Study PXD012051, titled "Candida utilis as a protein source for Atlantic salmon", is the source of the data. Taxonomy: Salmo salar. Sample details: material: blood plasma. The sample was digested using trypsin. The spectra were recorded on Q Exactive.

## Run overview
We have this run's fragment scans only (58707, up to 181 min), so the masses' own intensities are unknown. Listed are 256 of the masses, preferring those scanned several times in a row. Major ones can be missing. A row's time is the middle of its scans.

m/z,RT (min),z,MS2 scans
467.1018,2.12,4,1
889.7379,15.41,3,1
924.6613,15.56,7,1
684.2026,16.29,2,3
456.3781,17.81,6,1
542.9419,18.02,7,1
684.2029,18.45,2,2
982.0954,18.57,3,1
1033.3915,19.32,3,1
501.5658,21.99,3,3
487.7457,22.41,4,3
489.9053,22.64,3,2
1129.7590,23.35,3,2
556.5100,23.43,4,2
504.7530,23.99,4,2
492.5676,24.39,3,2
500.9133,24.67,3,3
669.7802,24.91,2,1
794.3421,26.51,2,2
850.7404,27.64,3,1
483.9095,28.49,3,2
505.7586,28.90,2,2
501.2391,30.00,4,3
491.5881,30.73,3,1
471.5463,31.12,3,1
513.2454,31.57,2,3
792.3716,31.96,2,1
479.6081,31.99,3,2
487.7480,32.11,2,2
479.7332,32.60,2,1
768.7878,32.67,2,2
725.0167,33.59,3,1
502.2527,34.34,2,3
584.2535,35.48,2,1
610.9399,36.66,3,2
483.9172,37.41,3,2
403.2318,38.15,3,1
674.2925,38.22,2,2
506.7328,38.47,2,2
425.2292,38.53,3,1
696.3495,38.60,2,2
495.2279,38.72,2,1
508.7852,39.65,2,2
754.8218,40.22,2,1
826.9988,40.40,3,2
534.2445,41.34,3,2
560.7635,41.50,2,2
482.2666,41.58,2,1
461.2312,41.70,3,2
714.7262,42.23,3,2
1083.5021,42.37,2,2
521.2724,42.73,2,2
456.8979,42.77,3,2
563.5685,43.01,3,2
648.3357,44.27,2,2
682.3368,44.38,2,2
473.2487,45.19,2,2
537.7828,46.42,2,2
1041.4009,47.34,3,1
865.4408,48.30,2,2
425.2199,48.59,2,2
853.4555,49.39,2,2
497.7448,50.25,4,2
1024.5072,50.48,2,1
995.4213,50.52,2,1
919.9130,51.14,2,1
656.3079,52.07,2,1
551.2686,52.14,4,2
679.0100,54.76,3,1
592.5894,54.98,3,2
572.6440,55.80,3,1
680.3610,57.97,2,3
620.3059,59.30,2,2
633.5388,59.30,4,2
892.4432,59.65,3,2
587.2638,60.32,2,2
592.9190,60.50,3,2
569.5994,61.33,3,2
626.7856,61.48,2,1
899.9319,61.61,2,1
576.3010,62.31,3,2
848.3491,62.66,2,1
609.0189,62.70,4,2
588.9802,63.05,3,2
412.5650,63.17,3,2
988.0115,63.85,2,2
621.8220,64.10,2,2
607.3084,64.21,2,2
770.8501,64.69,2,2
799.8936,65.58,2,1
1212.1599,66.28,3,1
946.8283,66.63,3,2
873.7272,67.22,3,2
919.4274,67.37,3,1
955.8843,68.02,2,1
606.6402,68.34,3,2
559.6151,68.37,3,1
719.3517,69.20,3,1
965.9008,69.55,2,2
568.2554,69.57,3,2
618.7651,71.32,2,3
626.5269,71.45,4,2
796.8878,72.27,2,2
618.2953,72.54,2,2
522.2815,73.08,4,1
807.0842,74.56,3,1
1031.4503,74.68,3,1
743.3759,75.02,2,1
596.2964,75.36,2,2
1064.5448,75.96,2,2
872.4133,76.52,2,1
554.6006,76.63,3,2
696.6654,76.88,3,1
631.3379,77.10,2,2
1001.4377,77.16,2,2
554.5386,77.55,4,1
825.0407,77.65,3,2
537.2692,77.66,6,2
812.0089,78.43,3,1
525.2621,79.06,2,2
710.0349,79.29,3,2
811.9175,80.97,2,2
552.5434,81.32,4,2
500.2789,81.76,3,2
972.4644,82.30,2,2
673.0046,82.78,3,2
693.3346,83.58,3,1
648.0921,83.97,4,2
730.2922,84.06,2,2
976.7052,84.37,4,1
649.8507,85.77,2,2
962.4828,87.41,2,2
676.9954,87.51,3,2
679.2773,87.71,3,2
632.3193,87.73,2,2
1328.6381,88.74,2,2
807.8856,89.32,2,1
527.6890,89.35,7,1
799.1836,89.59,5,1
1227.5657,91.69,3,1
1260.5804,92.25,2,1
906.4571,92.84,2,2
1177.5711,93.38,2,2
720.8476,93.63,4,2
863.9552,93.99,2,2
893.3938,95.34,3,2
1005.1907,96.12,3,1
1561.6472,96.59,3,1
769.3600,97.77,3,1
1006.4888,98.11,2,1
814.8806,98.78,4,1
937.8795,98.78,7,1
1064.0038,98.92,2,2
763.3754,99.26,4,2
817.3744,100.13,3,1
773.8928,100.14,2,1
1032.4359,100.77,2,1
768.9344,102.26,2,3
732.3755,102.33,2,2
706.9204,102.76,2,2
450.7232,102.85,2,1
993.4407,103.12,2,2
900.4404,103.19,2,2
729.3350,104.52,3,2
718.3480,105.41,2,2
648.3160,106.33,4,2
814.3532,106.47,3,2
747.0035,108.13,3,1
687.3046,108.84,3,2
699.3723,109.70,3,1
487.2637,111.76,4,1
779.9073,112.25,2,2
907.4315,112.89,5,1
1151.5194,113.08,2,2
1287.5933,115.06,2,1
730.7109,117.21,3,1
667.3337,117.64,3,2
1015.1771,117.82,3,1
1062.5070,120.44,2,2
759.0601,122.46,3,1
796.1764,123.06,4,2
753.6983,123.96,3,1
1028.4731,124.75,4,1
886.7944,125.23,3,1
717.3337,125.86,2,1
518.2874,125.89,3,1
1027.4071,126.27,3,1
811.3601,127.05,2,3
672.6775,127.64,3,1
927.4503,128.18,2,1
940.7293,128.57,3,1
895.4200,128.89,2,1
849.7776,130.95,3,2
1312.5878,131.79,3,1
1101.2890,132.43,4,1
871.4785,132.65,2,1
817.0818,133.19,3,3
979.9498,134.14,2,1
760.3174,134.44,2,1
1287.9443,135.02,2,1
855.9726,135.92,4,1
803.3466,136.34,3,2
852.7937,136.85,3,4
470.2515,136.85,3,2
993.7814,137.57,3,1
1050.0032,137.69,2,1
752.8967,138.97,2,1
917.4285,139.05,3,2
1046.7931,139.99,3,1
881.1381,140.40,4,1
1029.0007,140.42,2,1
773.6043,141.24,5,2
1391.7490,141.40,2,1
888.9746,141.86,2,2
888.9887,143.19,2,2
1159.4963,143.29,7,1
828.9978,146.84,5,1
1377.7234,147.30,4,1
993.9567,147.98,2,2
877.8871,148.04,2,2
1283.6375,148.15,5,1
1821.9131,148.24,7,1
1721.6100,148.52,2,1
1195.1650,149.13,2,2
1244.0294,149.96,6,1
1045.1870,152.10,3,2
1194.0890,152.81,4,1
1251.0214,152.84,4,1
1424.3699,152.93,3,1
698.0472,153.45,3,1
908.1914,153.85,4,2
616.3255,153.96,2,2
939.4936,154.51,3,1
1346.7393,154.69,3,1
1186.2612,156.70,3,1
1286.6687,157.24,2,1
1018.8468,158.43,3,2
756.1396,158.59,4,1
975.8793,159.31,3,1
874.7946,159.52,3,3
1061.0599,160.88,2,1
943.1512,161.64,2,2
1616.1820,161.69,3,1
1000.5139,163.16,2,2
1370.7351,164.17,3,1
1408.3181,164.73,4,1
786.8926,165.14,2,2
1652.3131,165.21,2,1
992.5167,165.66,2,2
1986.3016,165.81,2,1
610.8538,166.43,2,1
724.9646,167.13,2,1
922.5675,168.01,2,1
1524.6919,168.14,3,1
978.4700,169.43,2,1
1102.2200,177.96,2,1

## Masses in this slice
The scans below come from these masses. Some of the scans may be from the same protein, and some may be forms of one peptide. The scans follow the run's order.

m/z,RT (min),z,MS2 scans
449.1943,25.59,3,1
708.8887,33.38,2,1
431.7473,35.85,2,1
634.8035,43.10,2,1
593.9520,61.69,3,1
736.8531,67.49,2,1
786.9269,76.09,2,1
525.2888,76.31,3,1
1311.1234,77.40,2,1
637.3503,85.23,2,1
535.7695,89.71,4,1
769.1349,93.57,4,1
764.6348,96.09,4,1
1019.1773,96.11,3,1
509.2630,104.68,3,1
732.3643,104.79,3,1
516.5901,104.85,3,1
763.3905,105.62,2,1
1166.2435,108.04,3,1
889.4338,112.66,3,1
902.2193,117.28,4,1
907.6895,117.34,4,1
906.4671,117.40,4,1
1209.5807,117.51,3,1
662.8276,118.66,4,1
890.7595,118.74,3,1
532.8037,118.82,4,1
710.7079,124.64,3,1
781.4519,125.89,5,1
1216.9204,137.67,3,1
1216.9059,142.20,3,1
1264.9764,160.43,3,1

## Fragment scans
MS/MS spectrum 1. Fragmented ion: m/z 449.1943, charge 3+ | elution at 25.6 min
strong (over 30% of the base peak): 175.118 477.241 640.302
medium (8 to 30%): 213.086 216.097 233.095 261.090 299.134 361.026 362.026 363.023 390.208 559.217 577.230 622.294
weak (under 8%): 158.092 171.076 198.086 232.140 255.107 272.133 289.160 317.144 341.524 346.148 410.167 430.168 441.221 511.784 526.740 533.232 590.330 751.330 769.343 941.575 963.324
Ions assigned: 175.118 y1 +R, 289.160 y2 +N, 390.208 y3 +T, 477.241 y4 +S, 640.302 y5 +Y, 769.343 y6 +E, 261.090 b2 +ME, 577.230 b5 +TNT, 158.092 y1-NH3, 272.133 y2-NH3, 622.294 y5-H2O, 751.330 y6-H2O, 559.217 b5-H2O, 233.095 a2, 198.086 int(TN-H2O), 216.097 int(TN), 299.134 int(TNT-H2O), 317.144 int(TNT)
Call: METNTEYSTNR (99%)
From: Apolipoprotein B-100 isoform X1 (apobb.1, A0A1S3M8X5)

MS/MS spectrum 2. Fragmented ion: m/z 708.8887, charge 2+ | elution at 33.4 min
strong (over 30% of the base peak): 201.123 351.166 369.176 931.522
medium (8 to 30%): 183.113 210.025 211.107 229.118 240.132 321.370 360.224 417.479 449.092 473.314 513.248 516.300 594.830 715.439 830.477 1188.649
Ions assigned: 360.224 y3 +NVK, 473.314 y4 +I, 715.439 y6 +NK, 830.477 y7 +D, 931.522 y8 +T, 1188.649 y11 +GTV, 594.830 y11++, 229.118 b2 +EV, 211.107 b2-H2O, 369.176 b4-H2O, 201.123 a2
Call: EVGTVTDNKINVK (99%)
From: Apolipoprotein B-100 isoform X1 (apobb.1, A0A1S3M8X5)

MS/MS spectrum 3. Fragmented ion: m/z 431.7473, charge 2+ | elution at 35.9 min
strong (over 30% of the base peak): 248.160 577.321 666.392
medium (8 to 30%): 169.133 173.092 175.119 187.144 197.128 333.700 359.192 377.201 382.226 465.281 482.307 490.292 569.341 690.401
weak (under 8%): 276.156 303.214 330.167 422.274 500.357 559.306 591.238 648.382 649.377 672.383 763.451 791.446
Ions assigned: 248.160 y2 +TK, 377.201 y3 +E, 490.292 y4 +I, 577.321 y5 +S, 690.401 y6 +L, 791.446 y7 +T, 173.092 b2 +AT, 359.192 y3-H2O, 559.306 y5-H2O, 672.383 y6-H2O, 330.167 int(SIE)
Call: ATLSIETK (99%)
From: Apolipoprotein B-100 isoform X1 (apobb.1, A0A1S3M8X5)

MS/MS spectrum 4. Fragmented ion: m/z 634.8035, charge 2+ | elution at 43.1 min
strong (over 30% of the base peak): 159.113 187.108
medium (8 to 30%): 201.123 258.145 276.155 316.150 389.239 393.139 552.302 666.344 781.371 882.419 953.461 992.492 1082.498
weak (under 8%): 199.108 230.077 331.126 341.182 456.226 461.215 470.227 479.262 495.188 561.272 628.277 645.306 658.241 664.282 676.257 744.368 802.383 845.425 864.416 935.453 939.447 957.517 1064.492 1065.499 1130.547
Ions assigned: 276.155 y2 +EK, 389.239 y3 +L, 552.302 y4 +Y, 666.344 y5 +N, 781.371 y6 +N(deam), 882.419 y7 +T, 953.461 y8 +A, 1082.498 y9 +E, 187.108 b2 +SV, 316.150 b3 +E, 258.145 y2-H2O, 864.416 y7-H2O, 935.453 y8-H2O, 1064.492 y9-H2O, 470.227 b5-H2O, 159.113 a2, 230.077 int(N(deam)N), 331.126 int(TN(deam)N), 393.139 int(N(deam)NY)
Call: SVEATN(deam)NYLEK (95%)
From: Apolipoprotein B-100 isoform X1 (apobb.1, A0A1S3M8X5)

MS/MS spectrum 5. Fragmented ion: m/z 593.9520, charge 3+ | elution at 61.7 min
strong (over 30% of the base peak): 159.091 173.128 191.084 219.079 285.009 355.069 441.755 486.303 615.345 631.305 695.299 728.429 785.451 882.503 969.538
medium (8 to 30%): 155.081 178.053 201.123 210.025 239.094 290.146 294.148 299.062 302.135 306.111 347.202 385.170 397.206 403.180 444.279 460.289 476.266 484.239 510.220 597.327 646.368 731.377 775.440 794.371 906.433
Ions assigned: 294.148 y2 +M(ox)K, 510.220 y4 +TD, 695.299 y6 +GQ, 794.371 y7 +V, 201.123 b2 +TV, 403.180 b4 +SD, 615.345 b6 +VL, 631.305 y6-CH4SO, 385.170 b4-H2O, 484.239 b5-H2O, 597.327 b6-H2O, 173.128 a2, 302.135 int(VSD)
Call: TVSDVLDQQVGQTDM(ox)K (90%)
From: Apolipoprotein B-100 isoform X1 (apobb.1, A0A1S3M8X5)

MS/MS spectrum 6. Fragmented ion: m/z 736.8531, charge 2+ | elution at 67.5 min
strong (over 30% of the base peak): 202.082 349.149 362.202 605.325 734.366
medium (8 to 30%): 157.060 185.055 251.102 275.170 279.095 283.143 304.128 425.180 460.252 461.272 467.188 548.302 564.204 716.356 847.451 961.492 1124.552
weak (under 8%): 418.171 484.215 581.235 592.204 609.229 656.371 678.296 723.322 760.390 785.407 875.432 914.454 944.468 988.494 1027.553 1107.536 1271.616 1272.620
Ions assigned: 275.170 y3 +AGK, 362.202 y4 +S, 461.272 y5 +V, 548.302 y6 +S, 605.325 y7 +G, 734.366 y8 +E, 847.451 y9 +L, 961.492 y10 +N, 1124.552 y11 +Y, 1271.616 y12 +F, 202.082 b2 +SN, 349.149 b3 +F, 716.356 y8-H2O, 944.468 y10-NH3, 1107.536 y11-NH3, 185.055 b2-NH3, 609.229 b5-NH3, 425.180 int(NFY), 1272.620 y12 iso1
Call: SNFYNLEGSVSAGK (99%)
From: Apolipoprotein B-100 isoform X1 (apobb.1, A0A1S3M8X5)

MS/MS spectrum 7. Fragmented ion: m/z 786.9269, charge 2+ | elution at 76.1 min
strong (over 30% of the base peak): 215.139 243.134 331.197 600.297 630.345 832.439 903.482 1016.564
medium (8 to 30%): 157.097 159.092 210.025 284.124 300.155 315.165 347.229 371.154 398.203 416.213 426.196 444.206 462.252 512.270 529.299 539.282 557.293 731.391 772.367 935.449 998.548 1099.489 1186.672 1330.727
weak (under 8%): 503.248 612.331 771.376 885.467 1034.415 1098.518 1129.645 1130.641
Ions assigned: 347.229 y3 +SIK, 462.252 y4 +D, 630.345 y6 +PA, 731.391 y7 +T, 832.439 y8 +T, 903.482 y9 +A, 1016.564 y10 +L, 1129.645 y11 +L, 1186.672 y12 +G, 1330.727 y14 +GS, 243.134 b2 +IE, 300.155 b3 +G, 444.206 b5 +SG, 557.293 b6 +L, 612.331 y6-H2O, 885.467 y9-H2O, 998.548 y10-H2O, 426.196 b5-H2O, 539.282 b6-H2O, 215.139 a2, 416.213 a5, 529.299 a6, 284.124 int(PAD), 315.165 int(GSGL), 371.154 int(PADS), 1130.641 y11 iso1
Call: IEGSGLLATTPADSIK (99%)
From: Apolipoprotein B-100 isoform X1 (apobb.1, A0A1S3M8X5)

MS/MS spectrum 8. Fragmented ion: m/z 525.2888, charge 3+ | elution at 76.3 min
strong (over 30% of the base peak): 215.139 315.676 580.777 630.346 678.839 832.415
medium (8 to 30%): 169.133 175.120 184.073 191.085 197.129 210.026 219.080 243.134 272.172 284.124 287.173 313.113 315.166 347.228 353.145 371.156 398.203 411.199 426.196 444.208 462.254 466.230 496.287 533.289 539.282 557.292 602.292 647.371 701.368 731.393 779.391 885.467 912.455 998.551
Ions assigned: 347.228 y3 +SIK, 462.254 y4 +D, 533.289 y5 +A, 630.346 y6 +P, 315.676 y6++, 731.393 y7 +T, 243.134 b2 +IE, 444.208 b5 +GSG, 557.292 b6 +L, 885.467 y9-H2O, 998.551 y10-H2O, 426.196 b5-H2O, 539.282 b6-H2O, 215.139 a2, 284.124 int(PAD), 315.166 int(GSGL), 371.156 int(PADS)
Call: IEGSGLLATTPADSIK as its M+1 isotope (99%)
From: Apolipoprotein B-100 isoform X1 (apobb.1, A0A1S3M8X5)

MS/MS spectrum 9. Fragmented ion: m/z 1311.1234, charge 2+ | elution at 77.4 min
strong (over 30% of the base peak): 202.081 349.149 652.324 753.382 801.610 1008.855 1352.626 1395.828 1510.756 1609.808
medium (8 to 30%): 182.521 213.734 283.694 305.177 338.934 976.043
Relative to scan 6, this peptide measures about 1148.54 Da heavier. Recurring here: scan 6's b2 and b3. Moved by the same mass: scan 6's y4 to 1510.756 (y15 here), y5 to 1609.808 (y16 here).
Ions assigned: 305.177 y3 +SAK, 652.324 y6 +PSY, 753.382 y7 +T, 1510.756 y15, 1609.808 y16 +V, 202.081 b2 +SN, 349.149 b3 +F
Call: SNFYNLEGSVSAGKDAVETPSYSAK (90%)
From: Apolipoprotein B-100 isoform X1 (apobb.1, A0A1S3M8X5)

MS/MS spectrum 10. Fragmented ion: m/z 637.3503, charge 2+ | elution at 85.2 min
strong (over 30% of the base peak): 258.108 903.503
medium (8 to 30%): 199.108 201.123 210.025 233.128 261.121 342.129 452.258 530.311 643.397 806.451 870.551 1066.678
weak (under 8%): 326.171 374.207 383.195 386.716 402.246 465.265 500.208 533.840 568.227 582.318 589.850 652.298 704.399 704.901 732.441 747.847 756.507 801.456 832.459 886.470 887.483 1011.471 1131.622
Ions assigned: 402.246 y3 +NLR, 530.311 y4 +Q, 643.397 y5 +L, 806.451 y6 +Y, 903.503 y7 +P, 452.258 y7++, 1131.622 y9 +DI, 258.108 b3 +AAD, 886.470 y7-NH3, 233.128 int(PY-CO), 261.121 int(PY), 326.171 int(DIP), 374.207 int(IPY)
Call: AADIPYLQNLR (99%)
From: Apolipoprotein B-100 isoform X1 (apobb.1, A0A1S3M8X5)

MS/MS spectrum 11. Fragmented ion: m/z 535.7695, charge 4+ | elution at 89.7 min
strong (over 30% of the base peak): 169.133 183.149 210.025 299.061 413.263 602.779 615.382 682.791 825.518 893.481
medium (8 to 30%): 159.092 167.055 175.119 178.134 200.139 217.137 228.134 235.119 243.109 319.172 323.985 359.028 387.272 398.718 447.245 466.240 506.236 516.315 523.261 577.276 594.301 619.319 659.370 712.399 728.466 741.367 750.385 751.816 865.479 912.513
Ions assigned: 659.370 y6, 398.718 y7++ +H, 893.481 y8 +P, 447.245 y8++
Call: SDMNSEIQNILPHAEAIQK as its M+2 isotope (55%)
From: Apolipoprotein B-100 isoform X1 (apobb.1, A0A1S3M8X5), if the peptide is right

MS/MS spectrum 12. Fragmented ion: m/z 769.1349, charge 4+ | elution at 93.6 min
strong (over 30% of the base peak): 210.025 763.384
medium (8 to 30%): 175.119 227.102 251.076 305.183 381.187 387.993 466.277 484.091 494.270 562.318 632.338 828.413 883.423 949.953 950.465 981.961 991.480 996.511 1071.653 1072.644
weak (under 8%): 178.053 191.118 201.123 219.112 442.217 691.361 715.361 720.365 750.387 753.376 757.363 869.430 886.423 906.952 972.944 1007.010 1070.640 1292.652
Ions assigned: 305.183 y3 +SAK, 562.318 y6 +SGL, 691.361 y7 +E, 828.413 y8 +H, 991.480 y9 +Y, 1292.652 y12 +TSL, 715.361 y13++ +H, 981.961 y18++, 381.187 b4, 494.270 b5 +I, 720.365 b7 +PE, 883.423 b8 +Y, 442.217 b8++, 996.511 b9 +L, 201.123 y2-NH3, 466.277 a5
Call: VGSHIPEYLLSGLEM(ox)HTSLYHESGLSAK as its M+2 isotope (85%)
From: Apolipoprotein B-100 isoform X1 (apobb.1, A0A1S3M8X5)

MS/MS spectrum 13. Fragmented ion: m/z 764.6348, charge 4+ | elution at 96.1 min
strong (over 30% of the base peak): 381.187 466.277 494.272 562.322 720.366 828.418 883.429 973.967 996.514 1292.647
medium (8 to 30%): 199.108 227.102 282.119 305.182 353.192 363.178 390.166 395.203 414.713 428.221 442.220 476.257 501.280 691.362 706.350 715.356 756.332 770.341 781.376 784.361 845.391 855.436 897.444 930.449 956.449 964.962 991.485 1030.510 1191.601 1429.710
Ions assigned: 305.182 y3 +SAK, 562.322 y6 +SGL, 691.362 y7 +E, 828.418 y8 +H, 414.713 y8++, 991.485 y9 +Y, 1191.601 y11 +SL, 1292.647 y12 +T, 1429.710 y13 +H, 715.356 y13++, 845.391 y15++ +EM, 930.449 y17++ +GL, 973.967 y18++ +S, 1030.510 y19++ +L, 381.187 b4, 494.272 b5 +I, 720.366 b7 +PE, 883.429 b8 +Y, 442.220 b8++, 996.514 b9 +L, 706.350 y13-H2O++, 964.962 y18-H2O++, 363.178 b4-H2O, 476.257 b5-H2O, 353.192 a4, 466.277 a5, 855.436 a8, 199.108 int(PE-CO), 227.102 int(PE), 282.119 int(GSH), 390.166 int(PEY), 395.203 int(GSHI)
Call: VGSHIPEYLLSGLEMHTSLYHESGLSAK (99%)
From: Apolipoprotein B-100 isoform X1 (apobb.1, A0A1S3M8X5)

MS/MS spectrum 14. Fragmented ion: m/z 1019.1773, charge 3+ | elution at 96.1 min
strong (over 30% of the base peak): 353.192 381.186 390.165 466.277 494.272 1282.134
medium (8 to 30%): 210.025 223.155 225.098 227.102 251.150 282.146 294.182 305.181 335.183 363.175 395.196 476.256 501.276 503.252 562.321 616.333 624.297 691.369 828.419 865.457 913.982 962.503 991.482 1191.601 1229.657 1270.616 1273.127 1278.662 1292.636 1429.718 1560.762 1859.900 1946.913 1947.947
Same neutral mass as scan 13, in a different charge state and at about the same time. Recurring here: that scan's y3, y6, y7, y8, y9, y11, y12 and y13.
Ions assigned: 305.181 y3 +SAK, 562.321 y6 +SGL, 691.369 y7 +E, 828.419 y8 +H, 991.482 y9 +Y, 1191.601 y11 +SL, 1292.636 y12 +T, 1429.718 y13 +H, 1560.762 y14 +M, 1859.900 y17 +GLE, 1946.913 y18 +S, 381.186 b4, 494.272 b5 +I, 1273.127 y23-NH3++, 363.175 b4-H2O, 476.256 b5-H2O, 1282.134 b23-H2O++, 353.192 a4, 466.277 a5, 223.155 int(HI-CO), 225.098 int(SH), 227.102 int(PE), 251.150 int(HI), 390.165 int(PEY), 503.252 int(IPEY), 616.333 int(PEYLL)
Call: VGSHIPEYLLSGLEMHTSLYHESGLSAK (90%)
From: Apolipoprotein B-100 isoform X1 (apobb.1, A0A1S3M8X5)

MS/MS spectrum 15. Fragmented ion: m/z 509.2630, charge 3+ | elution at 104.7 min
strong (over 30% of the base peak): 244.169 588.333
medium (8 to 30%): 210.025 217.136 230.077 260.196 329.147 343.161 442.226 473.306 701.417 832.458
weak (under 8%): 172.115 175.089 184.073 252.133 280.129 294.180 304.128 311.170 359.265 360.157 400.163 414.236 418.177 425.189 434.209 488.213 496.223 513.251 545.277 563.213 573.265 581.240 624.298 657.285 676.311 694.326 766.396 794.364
Ions assigned: 260.196 y2 +LK, 359.265 y3 +V, 473.306 y4 +N, 588.333 y5 +D, 701.417 y6 +I, 832.458 y7 +M, 581.240 b6, 694.326 b7 +L, 676.311 b7-H2O, 175.089 a2, 329.147 int(DNV), 343.161 int(IDN), 360.157 int(MID), 442.226 int(IDNV)
Call: MAYSAGLMIDNVLK (99%)
From: Apolipoprotein B-100 isoform X1 (apobb.1, A0A1S3M8X5)

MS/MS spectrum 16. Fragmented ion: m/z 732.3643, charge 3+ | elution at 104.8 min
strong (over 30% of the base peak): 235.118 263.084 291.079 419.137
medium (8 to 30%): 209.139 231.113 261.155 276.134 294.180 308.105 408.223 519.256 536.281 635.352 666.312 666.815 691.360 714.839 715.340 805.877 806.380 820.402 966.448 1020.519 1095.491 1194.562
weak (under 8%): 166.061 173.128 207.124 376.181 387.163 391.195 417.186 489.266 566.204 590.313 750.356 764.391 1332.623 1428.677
Ions assigned: 261.155 y2 +NK, 376.181 y3 +D, 489.266 y4 +L, 590.313 y5 +T, 691.360 y6 +T, 820.402 y7 +E, 1020.519 y9 +SL
Call: ASITQQLDNGFSLETTLDNK (90%)
From: Apolipoprotein B-100 isoform X1 (apobb.1, A0A1S3M8X5)

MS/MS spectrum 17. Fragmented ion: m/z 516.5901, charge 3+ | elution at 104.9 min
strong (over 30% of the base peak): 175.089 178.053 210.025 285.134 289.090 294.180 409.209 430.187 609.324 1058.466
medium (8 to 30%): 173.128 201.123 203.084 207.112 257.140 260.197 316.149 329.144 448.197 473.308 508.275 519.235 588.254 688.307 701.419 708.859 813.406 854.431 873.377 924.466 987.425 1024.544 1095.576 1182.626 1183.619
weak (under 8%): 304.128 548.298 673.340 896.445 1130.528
Relative to scan 15, this peptide measures about 21.98 Da heavier. Shared peaks include that scan's y2 and y4. Moved by the same mass: scan 15's y7 to 854.431.
Ions assigned: 260.197 y2 +LK, 473.308 y4 +NV, 854.431 y7 +MID(na), 1024.544 y9 +GL, 1095.576 y10 +A, 548.298 y10++, 1182.626 y11 +S, 673.340 y12++ +Y, 708.859 y13++ +A, 203.084 b2 +MA, 175.089 a2, 1183.619 y11 iso1
Call: MAYSAGLMIDNVLK with a sodium ion in place of a proton (+21.982 Da); the site is not settled (90%)
From: Apolipoprotein B-100 isoform X1 (apobb.1, A0A1S3M8X5)

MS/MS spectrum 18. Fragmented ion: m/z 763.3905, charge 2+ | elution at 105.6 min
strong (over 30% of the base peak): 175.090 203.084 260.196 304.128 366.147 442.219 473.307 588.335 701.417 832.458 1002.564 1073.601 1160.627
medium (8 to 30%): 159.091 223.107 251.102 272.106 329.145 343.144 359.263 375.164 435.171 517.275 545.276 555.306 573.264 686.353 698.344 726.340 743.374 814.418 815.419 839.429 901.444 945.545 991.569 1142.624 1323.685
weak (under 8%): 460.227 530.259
Same neutral mass as scan 15, at another charge. Shared peaks include that scan's y2, y3, y4, y5, y6 and y7.
Ions assigned: 260.196 y2 +LK, 359.263 y3 +V, 473.307 y4 +N, 588.335 y5 +D, 701.417 y6 +I, 832.458 y7 +M, 945.545 y8 +L, 1002.564 y9 +G, 1073.601 y10 +A, 1160.627 y11 +S, 1323.685 y12 +Y, 203.084 b2 +MA, 366.147 b3 +Y, 1142.624 y11-H2O, 435.171 b4-H2O, 175.090 a2, 223.107 int(YS-CO), 251.102 int(YS), 329.145 int(DNV)
Call: MAYSAGLMIDNVLK (99%)
From: Apolipoprotein B-100 isoform X1 (apobb.1, A0A1S3M8X5)

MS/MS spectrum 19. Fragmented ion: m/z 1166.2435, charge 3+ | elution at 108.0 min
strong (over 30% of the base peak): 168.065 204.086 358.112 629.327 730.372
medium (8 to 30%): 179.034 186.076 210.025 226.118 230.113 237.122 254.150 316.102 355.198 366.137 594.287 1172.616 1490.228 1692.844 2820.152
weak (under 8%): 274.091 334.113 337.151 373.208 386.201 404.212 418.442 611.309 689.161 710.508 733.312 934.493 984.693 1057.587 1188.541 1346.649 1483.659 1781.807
Ions assigned: 404.212 y3 +EQK, 730.372 y6 +TPQ, 1057.587 y9 +TLL, 1172.616 y10 +D, 373.208 b4, 629.327 b6 +QQ, 386.201 y3-H2O, 254.150 b3-H2O, 355.198 b4-H2O, 611.309 b6-H2O
Call: ASITQQLDNGFSLETTLDNKM(ox)DTLLTPQEQK as its M+1 isotope (45%); alternatively ASITQQLDN(deam)GFSLETTLDNKM(ox)DTLLTPQEQK (10%)
From: Apolipoprotein B-100 isoform X1 (apobb.1, A0A1S3M8X5), if the peptide is right

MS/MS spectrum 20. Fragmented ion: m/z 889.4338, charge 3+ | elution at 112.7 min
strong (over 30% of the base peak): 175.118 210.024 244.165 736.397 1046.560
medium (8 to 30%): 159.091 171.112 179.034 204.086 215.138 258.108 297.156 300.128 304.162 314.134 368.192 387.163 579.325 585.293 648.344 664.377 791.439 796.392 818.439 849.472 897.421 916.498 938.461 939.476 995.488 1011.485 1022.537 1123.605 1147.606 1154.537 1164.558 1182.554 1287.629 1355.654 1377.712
Ions assigned: 175.118 y1 +R, 791.439 y7, 1046.560 y10 +PSA, 579.325 b6, 314.134 int(TPD)
Call: GGLHITPDMSEVSFM(ox)PSAGIEFVAR as its M+2 isotope (35%); alternatively GGLHITPDM(ox)SEVSFMPSAGIEFVAR as its M+2 isotope (25%)
From: Apolipoprotein B-100 isoform X1 (apobb.1, A0A1S3M8X5), if the peptide is right

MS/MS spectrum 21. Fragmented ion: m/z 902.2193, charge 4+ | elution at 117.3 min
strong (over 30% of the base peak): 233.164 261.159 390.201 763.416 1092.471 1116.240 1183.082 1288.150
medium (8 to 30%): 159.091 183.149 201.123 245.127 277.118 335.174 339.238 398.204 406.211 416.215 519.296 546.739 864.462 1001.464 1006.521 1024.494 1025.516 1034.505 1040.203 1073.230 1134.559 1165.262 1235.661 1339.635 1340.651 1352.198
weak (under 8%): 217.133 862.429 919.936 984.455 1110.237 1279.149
Ions assigned: 335.174 y3 +GMK, 406.211 y4 +A, 519.296 y5 +L, 763.416 y7 +PF, 864.462 y8 +T, 1024.494 y9 +C(cam), 1339.635 y12 +VSE, 862.429 y15++ +RID, 919.936 y16++ +D, 984.455 y17++ +E, 261.159 b2 +LF, 390.201 b3 +E, 1110.237 b31+++, 233.164 a2, 201.123 int(VT), 217.133 int(PF-CO), 245.127 int(PF), 277.118 int(FE), 339.238 int(KPI)
Call: LFEVTSAGVKPIPSLVEDRIDVSEC(cam)TPFLAGMK (90%)
From: Apolipoprotein B-100 isoform X1 (apobb.1, A0A1S3M8X5)

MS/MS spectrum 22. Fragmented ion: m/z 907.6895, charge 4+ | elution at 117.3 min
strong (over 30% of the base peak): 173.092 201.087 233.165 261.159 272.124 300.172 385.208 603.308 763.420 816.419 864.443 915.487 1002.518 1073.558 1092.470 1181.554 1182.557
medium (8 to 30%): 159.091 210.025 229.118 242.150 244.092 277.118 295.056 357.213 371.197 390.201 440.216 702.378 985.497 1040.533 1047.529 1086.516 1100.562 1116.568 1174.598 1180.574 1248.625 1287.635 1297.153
Ions assigned: 603.308 y5, 702.378 y6 +V, 816.419 y7 +N, 915.487 y8 +V, 1002.518 y9 +S, 1073.558 y10 +A, 1174.598 y11 +T, 201.087 b2 +AE, 272.124 b3 +A, 385.208 b4 +I, 357.213 y3-H2O, 985.497 y9-NH3, 173.092 a2, 229.118 int(DI), 242.150 int(LQ), 244.092 int(QD)
Call: AEAIVSESTSYTHDITIDLQDYTASVNVNNDLK as its M+1 isotope (90%)
From: Apolipoprotein B-100 isoform X1 (apobb.1, A0A1S3M8X5)

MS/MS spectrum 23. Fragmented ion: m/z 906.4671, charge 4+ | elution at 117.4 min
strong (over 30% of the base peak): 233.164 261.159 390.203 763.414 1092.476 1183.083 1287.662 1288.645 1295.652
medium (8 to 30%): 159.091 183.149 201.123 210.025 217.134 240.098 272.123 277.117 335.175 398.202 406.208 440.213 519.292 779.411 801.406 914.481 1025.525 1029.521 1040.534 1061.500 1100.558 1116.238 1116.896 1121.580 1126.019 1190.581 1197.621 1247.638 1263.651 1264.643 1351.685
Ions assigned: 335.175 y3 +GMK, 406.208 y4 +A, 519.292 y5 +L, 763.414 y7 +PF, 1190.581 y21++, 1295.652 y23++ +PI, 261.159 b2 +LF, 390.203 b3 +E, 233.164 a2
Call: LFEVTSAGVKPIP(ox)SLVEDRIDVSEC(cam)TPFLAGMK as its M+1 isotope (60%); alternatively LFEVTSAGVKPIPSLVEDRIDVSEC(cam)TP(ox)FLAGMK as its M+1 isotope (20%)
From: Apolipoprotein B-100 isoform X1 (apobb.1, A0A1S3M8X5)

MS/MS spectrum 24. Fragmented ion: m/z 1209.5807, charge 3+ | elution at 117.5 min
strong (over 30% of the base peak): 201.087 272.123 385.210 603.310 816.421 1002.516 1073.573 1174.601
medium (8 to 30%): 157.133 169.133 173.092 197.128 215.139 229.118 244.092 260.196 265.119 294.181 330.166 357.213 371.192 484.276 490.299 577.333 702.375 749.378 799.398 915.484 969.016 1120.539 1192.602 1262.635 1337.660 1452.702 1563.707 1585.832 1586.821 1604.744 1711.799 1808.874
Ions assigned: 260.196 y2 +LK, 603.310 y5 +NND, 702.375 y6 +V, 816.421 y7 +N, 915.484 y8 +V, 1002.516 y9 +S, 1073.573 y10 +A, 1174.601 y11 +T, 1337.660 y12 +Y, 1452.702 y13 +D, 1808.874 y16 +DLQ, 201.087 b2 +AE, 272.123 b3 +A, 385.210 b4 +I, 484.276 b5 +V, 1604.744 b15, 357.213 y3-H2O, 799.398 y7-NH3, 1563.707 y14-NH3, 173.092 a2, 197.128 int(IT-H2O), 215.139 int(IT), 229.118 int(DI), 244.092 int(QD), 265.119 int(YT), 330.166 int(DIT)
Call: AEAIVSESTSYTHDITIDLQDYTASVNVNNDLK (99%)
From: Apolipoprotein B-100 isoform X1 (apobb.1, A0A1S3M8X5)

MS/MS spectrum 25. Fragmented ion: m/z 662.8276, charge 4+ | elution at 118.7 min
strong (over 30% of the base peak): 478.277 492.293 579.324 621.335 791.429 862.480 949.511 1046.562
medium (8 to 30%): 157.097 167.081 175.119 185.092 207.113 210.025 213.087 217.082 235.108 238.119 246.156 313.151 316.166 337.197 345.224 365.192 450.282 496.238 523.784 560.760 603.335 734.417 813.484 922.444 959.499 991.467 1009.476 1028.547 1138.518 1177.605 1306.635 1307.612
Ions assigned: 175.119 y1 +R, 246.156 y2 +A, 345.224 y3 +V, 492.293 y4 +F, 621.335 y5 +E, 734.417 y6 +I, 862.480 y8 +AG, 949.511 y9 +S, 1046.562 y10 +P, 523.784 y10++, 1177.605 y11 +M, 365.192 b4, 478.277 b5 +I, 579.324 b6 +T, 922.444 b9 +PDM, 1009.476 b10 +S, 1138.518 b11 +E, 1028.547 y10-H2O, 991.467 b10-H2O, 496.238 b10-H2O++, 560.760 b11-H2O++, 337.197 a4, 450.282 a5, 157.097 int(PS-CO), 167.081 int(PS-H2O), 185.092 int(PS), 207.113 int(SF-CO), 213.087 int(PD), 217.082 int(SE), 235.108 int(SF), 313.151 int(PSAG)
Call: GGLHITPDMSEVSFMPSAGIEFVAR (99%)
From: Apolipoprotein B-100 isoform X1 (apobb.1, A0A1S3M8X5)

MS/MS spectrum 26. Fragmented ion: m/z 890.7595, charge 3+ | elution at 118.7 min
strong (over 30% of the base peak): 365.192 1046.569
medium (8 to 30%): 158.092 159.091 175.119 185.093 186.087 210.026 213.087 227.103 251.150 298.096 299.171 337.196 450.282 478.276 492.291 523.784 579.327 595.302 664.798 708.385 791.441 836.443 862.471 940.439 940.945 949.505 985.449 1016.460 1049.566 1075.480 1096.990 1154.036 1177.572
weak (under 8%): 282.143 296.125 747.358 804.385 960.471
Ions assigned: 175.119 y1 +R, 492.291 y4 +FVA, 791.441 y7 +GIE, 862.471 y8 +A, 949.505 y9 +S, 1046.569 y10 +P, 523.784 y10++, 1096.990 y20++, 365.192 b4, 478.276 b5 +I, 579.327 b6 +T, 158.092 y1-NH3, 664.798 b13-H2O++, 1016.460 b20-H2O++, 337.196 a4, 450.282 a5, 185.093 int(PS), 213.087 int(PD), 251.150 int(LH)
Call: GGLHITPDMSEVSFMPSAGIEFVAR + a sodium ion in place of a proton (+21.982 Da) (site open) (40%)
From: Apolipoprotein B-100 isoform X1 (apobb.1, A0A1S3M8X5), if the peptide is right

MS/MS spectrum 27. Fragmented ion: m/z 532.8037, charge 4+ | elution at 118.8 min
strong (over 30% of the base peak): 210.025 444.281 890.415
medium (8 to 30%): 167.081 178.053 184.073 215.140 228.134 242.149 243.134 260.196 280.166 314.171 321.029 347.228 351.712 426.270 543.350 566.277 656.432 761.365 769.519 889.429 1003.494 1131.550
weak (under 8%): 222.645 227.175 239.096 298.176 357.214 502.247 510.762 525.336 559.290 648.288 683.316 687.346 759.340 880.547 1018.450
Ions assigned: 260.196 y2 +IK, 347.228 y3 +S, 444.281 y4 +P, 222.645 y4++, 543.350 y5 +V, 656.432 y6 +L, 769.519 y7 +L, 243.134 b2 +IE, 314.171 b3 +A, 890.415 b8, 1003.494 b9 +L, 502.247 b9++, 1131.550 b10 +Q, 566.277 b10++, 426.270 y4-H2O, 525.336 y5-H2O, 880.547 y8-NH3, 215.140 a2, 227.175 int(LL), 228.134 int(QV), 242.149 int(LQ), 280.166 int(PSI-H2O), 298.176 int(PSI)
Call: IEAMKDAMLQVQLLVPSIK as its M+1 isotope (99%)
From: Apolipoprotein B-100 isoform X1 (apobb.1, A0A1S3M8X5)

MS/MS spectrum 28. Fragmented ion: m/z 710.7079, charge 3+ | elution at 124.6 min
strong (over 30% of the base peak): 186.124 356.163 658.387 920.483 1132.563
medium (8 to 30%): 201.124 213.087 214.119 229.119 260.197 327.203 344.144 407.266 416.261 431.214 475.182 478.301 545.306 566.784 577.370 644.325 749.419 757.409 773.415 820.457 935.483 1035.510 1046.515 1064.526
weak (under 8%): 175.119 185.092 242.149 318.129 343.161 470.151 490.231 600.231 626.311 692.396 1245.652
Ions assigned: 175.119 y1 +R, 416.261 y4 +AGI, 545.306 y5 +E, 658.387 y6 +L, 773.415 y7 +D, 920.483 y8 +F, 1035.510 y9 +D, 1132.563 y10 +P, 566.784 y10++, 1245.652 y11 +I, 214.119 b2 +NV, 327.203 b3 +I, 644.325 b6 +TTD, 757.409 b7 +I, 626.311 b6-H2O, 186.124 a2, 185.092 int(PD-CO), 201.124 int(DI-CO), 213.087 int(PD), 229.119 int(DI), 242.149 int(IQ), 318.129 int(TTD), 431.214 int(ITTD), 475.182 int(PDFD)
Call: NVITTDIQIPDFDLEAGIR (99%)
From: Apolipoprotein B-100 isoform X1 (apobb.1, A0A1S3M8X5)

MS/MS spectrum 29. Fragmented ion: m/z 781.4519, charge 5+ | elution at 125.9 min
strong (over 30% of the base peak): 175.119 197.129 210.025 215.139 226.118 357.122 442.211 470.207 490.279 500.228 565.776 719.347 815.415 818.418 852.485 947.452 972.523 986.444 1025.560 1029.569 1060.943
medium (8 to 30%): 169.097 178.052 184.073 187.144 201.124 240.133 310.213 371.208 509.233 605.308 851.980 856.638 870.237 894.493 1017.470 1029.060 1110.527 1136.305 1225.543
Ions assigned: 175.119 y1 +R, 1025.560 y9, 972.523 y18++, 1029.060 y19++ +L, 215.139 b2 +LT, 197.129 b2-H2O, 310.213 b3-H2O, 187.144 a2, 226.118 int(GPA), 1029.569 y19++ iso1
Call: LTIPAPQGPAKLISITNKLFEVTSAGVKPIPSLVEDR as its M+3 isotope (55%)
From: Apolipoprotein B-100 isoform X1 (apobb.1, A0A1S3M8X5), if the peptide is right

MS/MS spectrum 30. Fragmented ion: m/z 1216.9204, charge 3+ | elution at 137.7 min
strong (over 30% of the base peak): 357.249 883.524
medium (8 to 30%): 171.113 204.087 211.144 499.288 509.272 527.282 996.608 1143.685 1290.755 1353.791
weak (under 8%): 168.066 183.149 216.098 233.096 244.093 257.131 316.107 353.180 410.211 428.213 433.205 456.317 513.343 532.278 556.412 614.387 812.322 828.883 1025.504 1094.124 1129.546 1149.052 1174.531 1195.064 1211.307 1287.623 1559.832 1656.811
Ions assigned: 357.249 y3 +PLK, 456.317 y4 +V, 513.343 y5 +G, 614.387 y6 +T, 883.524 y9 +PTA, 996.608 y10 +L, 1143.685 y11 +F, 1290.755 y12 +F, 171.113 b2 +GL, 183.149 int(LP-CO), 211.144 int(LP), 216.098 int(TN), 233.096 int(MT), 244.093 int(NE), 428.213 int(PTATG), 527.282 int(PTATGV)
Call: GLMTNTDNEVFAHYIFM(ox)DNEFFLPTATGVPLK (75%); alternatively GLM(ox)TNTDNEVFAHYIFMDNEFFLPTATGVPLK (10%)
From: Apolipoprotein B-100 isoform X1 (apobb.1, A0A1S3M8X5)

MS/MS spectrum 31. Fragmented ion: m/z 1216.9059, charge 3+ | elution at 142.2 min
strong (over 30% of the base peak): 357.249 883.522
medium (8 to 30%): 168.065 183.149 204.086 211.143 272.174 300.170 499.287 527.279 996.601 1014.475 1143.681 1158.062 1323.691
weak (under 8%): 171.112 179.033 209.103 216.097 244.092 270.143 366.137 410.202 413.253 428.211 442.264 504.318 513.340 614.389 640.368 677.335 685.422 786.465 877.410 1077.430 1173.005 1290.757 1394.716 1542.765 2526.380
Ions assigned: 357.249 y3 +PLK, 513.340 y5 +GV, 614.389 y6 +T, 685.422 y7 +A, 786.465 y8 +T, 883.522 y9 +P, 442.264 y9++, 996.601 y10 +L, 1143.681 y11 +F, 1290.757 y12 +F, 171.112 b2 +GL, 183.149 int(LP-CO), 209.103 int(AH), 211.143 int(LP), 216.097 int(TN), 244.092 int(NE), 270.143 int(PTA), 428.211 int(PTATG), 527.279 int(PTATGV)
Call: GLMTNTDNEVFAHYIFM(ox)DNEFFLPTATGVPLK (55%); alternatively GLM(ox)TNTDNEVFAHYIFMDNEFFLPTATGVPLK (30%)
From: Apolipoprotein B-100 isoform X1 (apobb.1, A0A1S3M8X5)

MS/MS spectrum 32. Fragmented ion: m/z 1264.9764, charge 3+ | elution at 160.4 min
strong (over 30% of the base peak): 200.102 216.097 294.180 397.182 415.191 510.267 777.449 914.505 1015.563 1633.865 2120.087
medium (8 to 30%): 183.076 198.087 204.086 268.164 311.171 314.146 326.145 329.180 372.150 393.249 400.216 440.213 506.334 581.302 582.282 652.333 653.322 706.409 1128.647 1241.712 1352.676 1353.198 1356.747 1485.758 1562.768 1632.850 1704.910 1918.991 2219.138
Ions assigned: 294.180 y2 +FK, 393.249 y3 +V, 506.334 y4 +L, 706.409 y6 +AE, 777.449 y7 +A, 914.505 y8 +H, 1015.563 y9 +T, 1128.647 y10 +L, 1241.712 y11 +I, 1356.747 y12 +D, 1632.850 y14 +FE, 1918.991 y17 +TNA, 2120.087 y19 +SN, 2219.138 y20 +V, 1352.676 y25++, 200.102 b2 +AQ, 314.146 b3 +N, 415.191 b4 +T, 183.076 b2-NH3, 397.182 b4-H2O, 510.267 b5-H2O, 581.302 b6-H2O, 582.282 b6-NH3, 652.333 b7-H2O, 653.322 b7-NH3, 198.087 int(NT-H2O), 216.097 int(NT), 311.171 int(NTI-H2O), 329.180 int(NTI), 372.150 int(ANGE), 400.216 int(NTIA), 1633.865 y14 iso1
Call: AQNTIAASFANGELSVVSNTNAFEDILTHAAELVFK (99%)
From: Apolipoprotein B-100 isoform X1 (apobb.1, A0A1S3M8X5)

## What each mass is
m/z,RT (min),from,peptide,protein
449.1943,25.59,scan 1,METNTEYSTNR,apobb.1
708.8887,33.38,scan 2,EVGTVTDNKINVK,apobb.1
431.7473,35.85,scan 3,ATLSIETK,apobb.1
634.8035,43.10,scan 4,SVEATN(deam)NYLEK,apobb.1
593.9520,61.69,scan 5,TVSDVLDQQVGQTDM(ox)K,apobb.1
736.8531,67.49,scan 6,SNFYNLEGSVSAGK,apobb.1
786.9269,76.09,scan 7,IEGSGLLATTPADSIK,apobb.1
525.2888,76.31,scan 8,IEGSGLLATTPADSIK as its M+1 isotope,apobb.1
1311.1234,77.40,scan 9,SNFYNLEGSVSAGKDAVETPSYSAK,apobb.1
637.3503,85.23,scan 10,AADIPYLQNLR,apobb.1
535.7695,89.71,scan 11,SDMNSEIQNILPHAEAIQK as its M+2 isotope (uncertain),"apobb.1, if the peptide is right"
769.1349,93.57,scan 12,VGSHIPEYLLSGLEM(ox)HTSLYHESGLSAK as its M+2 isotope,apobb.1
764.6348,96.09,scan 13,VGSHIPEYLLSGLEMHTSLYHESGLSAK,apobb.1
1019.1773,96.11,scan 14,VGSHIPEYLLSGLEMHTSLYHESGLSAK,apobb.1
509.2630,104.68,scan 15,MAYSAGLMIDNVLK,apobb.1
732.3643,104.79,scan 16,ASITQQLDNGFSLETTLDNK,apobb.1
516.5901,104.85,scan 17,"MAYSAGLMIDNVLK and a sodium ion in place of a proton (+21.982 Da), position not fixed by the fragments",apobb.1
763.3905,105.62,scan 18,MAYSAGLMIDNVLK,apobb.1
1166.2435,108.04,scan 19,ASITQQLDNGFSLETTLDNKM(ox)DTLLTPQEQK as its M+1 isotope (only a guess),"apobb.1, if the peptide is right"
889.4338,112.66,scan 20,GGLHITPDMSEVSFM(ox)PSAGIEFVAR as its M+2 isotope (only a guess),"apobb.1, if the peptide is right"
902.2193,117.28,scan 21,LFEVTSAGVKPIPSLVEDRIDVSEC(cam)TPFLAGMK,apobb.1
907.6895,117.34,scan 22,AEAIVSESTSYTHDITIDLQDYTASVNVNNDLK as its M+1 isotope,apobb.1
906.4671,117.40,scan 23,LFEVTSAGVKPIP(ox)SLVEDRIDVSEC(cam)TPFLAGMK as its M+1 isotope (site uncertain),apobb.1
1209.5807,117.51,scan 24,AEAIVSESTSYTHDITIDLQDYTASVNVNNDLK,apobb.1
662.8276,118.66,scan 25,GGLHITPDMSEVSFMPSAGIEFVAR,apobb.1
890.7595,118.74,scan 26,"GGLHITPDMSEVSFMPSAGIEFVAR and a sodium ion in place of a proton (+21.982 Da), position not fixed by the fragments (only a guess)","apobb.1, if the peptide is right"
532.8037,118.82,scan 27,IEAMKDAMLQVQLLVPSIK as its M+1 isotope,apobb.1
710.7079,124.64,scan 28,NVITTDIQIPDFDLEAGIR,apobb.1
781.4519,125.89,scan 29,LTIPAPQGPAKLISITNKLFEVTSAGVKPIPSLVEDR as its M+3 isotope (uncertain),"apobb.1, if the peptide is right"
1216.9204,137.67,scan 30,GLMTNTDNEVFAHYIFM(ox)DNEFFLPTATGVPLK (site uncertain),apobb.1
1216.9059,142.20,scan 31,GLMTNTDNEVFAHYIFM(ox)DNEFFLPTATGVPLK (site uncertain),apobb.1
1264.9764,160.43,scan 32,AQNTIAASFANGELSVVSNTNAFEDILTHAAELVFK,apobb.1

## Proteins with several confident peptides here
- Scans 1, 2, 3, 4, 5, 6, 7, 8, 9, 10, 12, 13, 14, 15, 16, 17, 18, 21, 22, 23, 24, 25, 27, 28, 30, 31 and 32: 19 peptides of Apolipoprotein B-100 isoform X1 (apobb.1, A0A1S3M8X5). These scans cover residues 770-783, 792-823, 836-888, 916-948, 1035-1053, 1089-1107, 1175-1190, 1198-1208, 1210-1220, 1320-1344, 1360-1375, 1395-1407, 1494-1529, 1563-1573, 1642-1649, 1676-1708 and 1854-1873 of its 3630 residues. Scans 11, 19, 20, 26 and 29 may belong here too.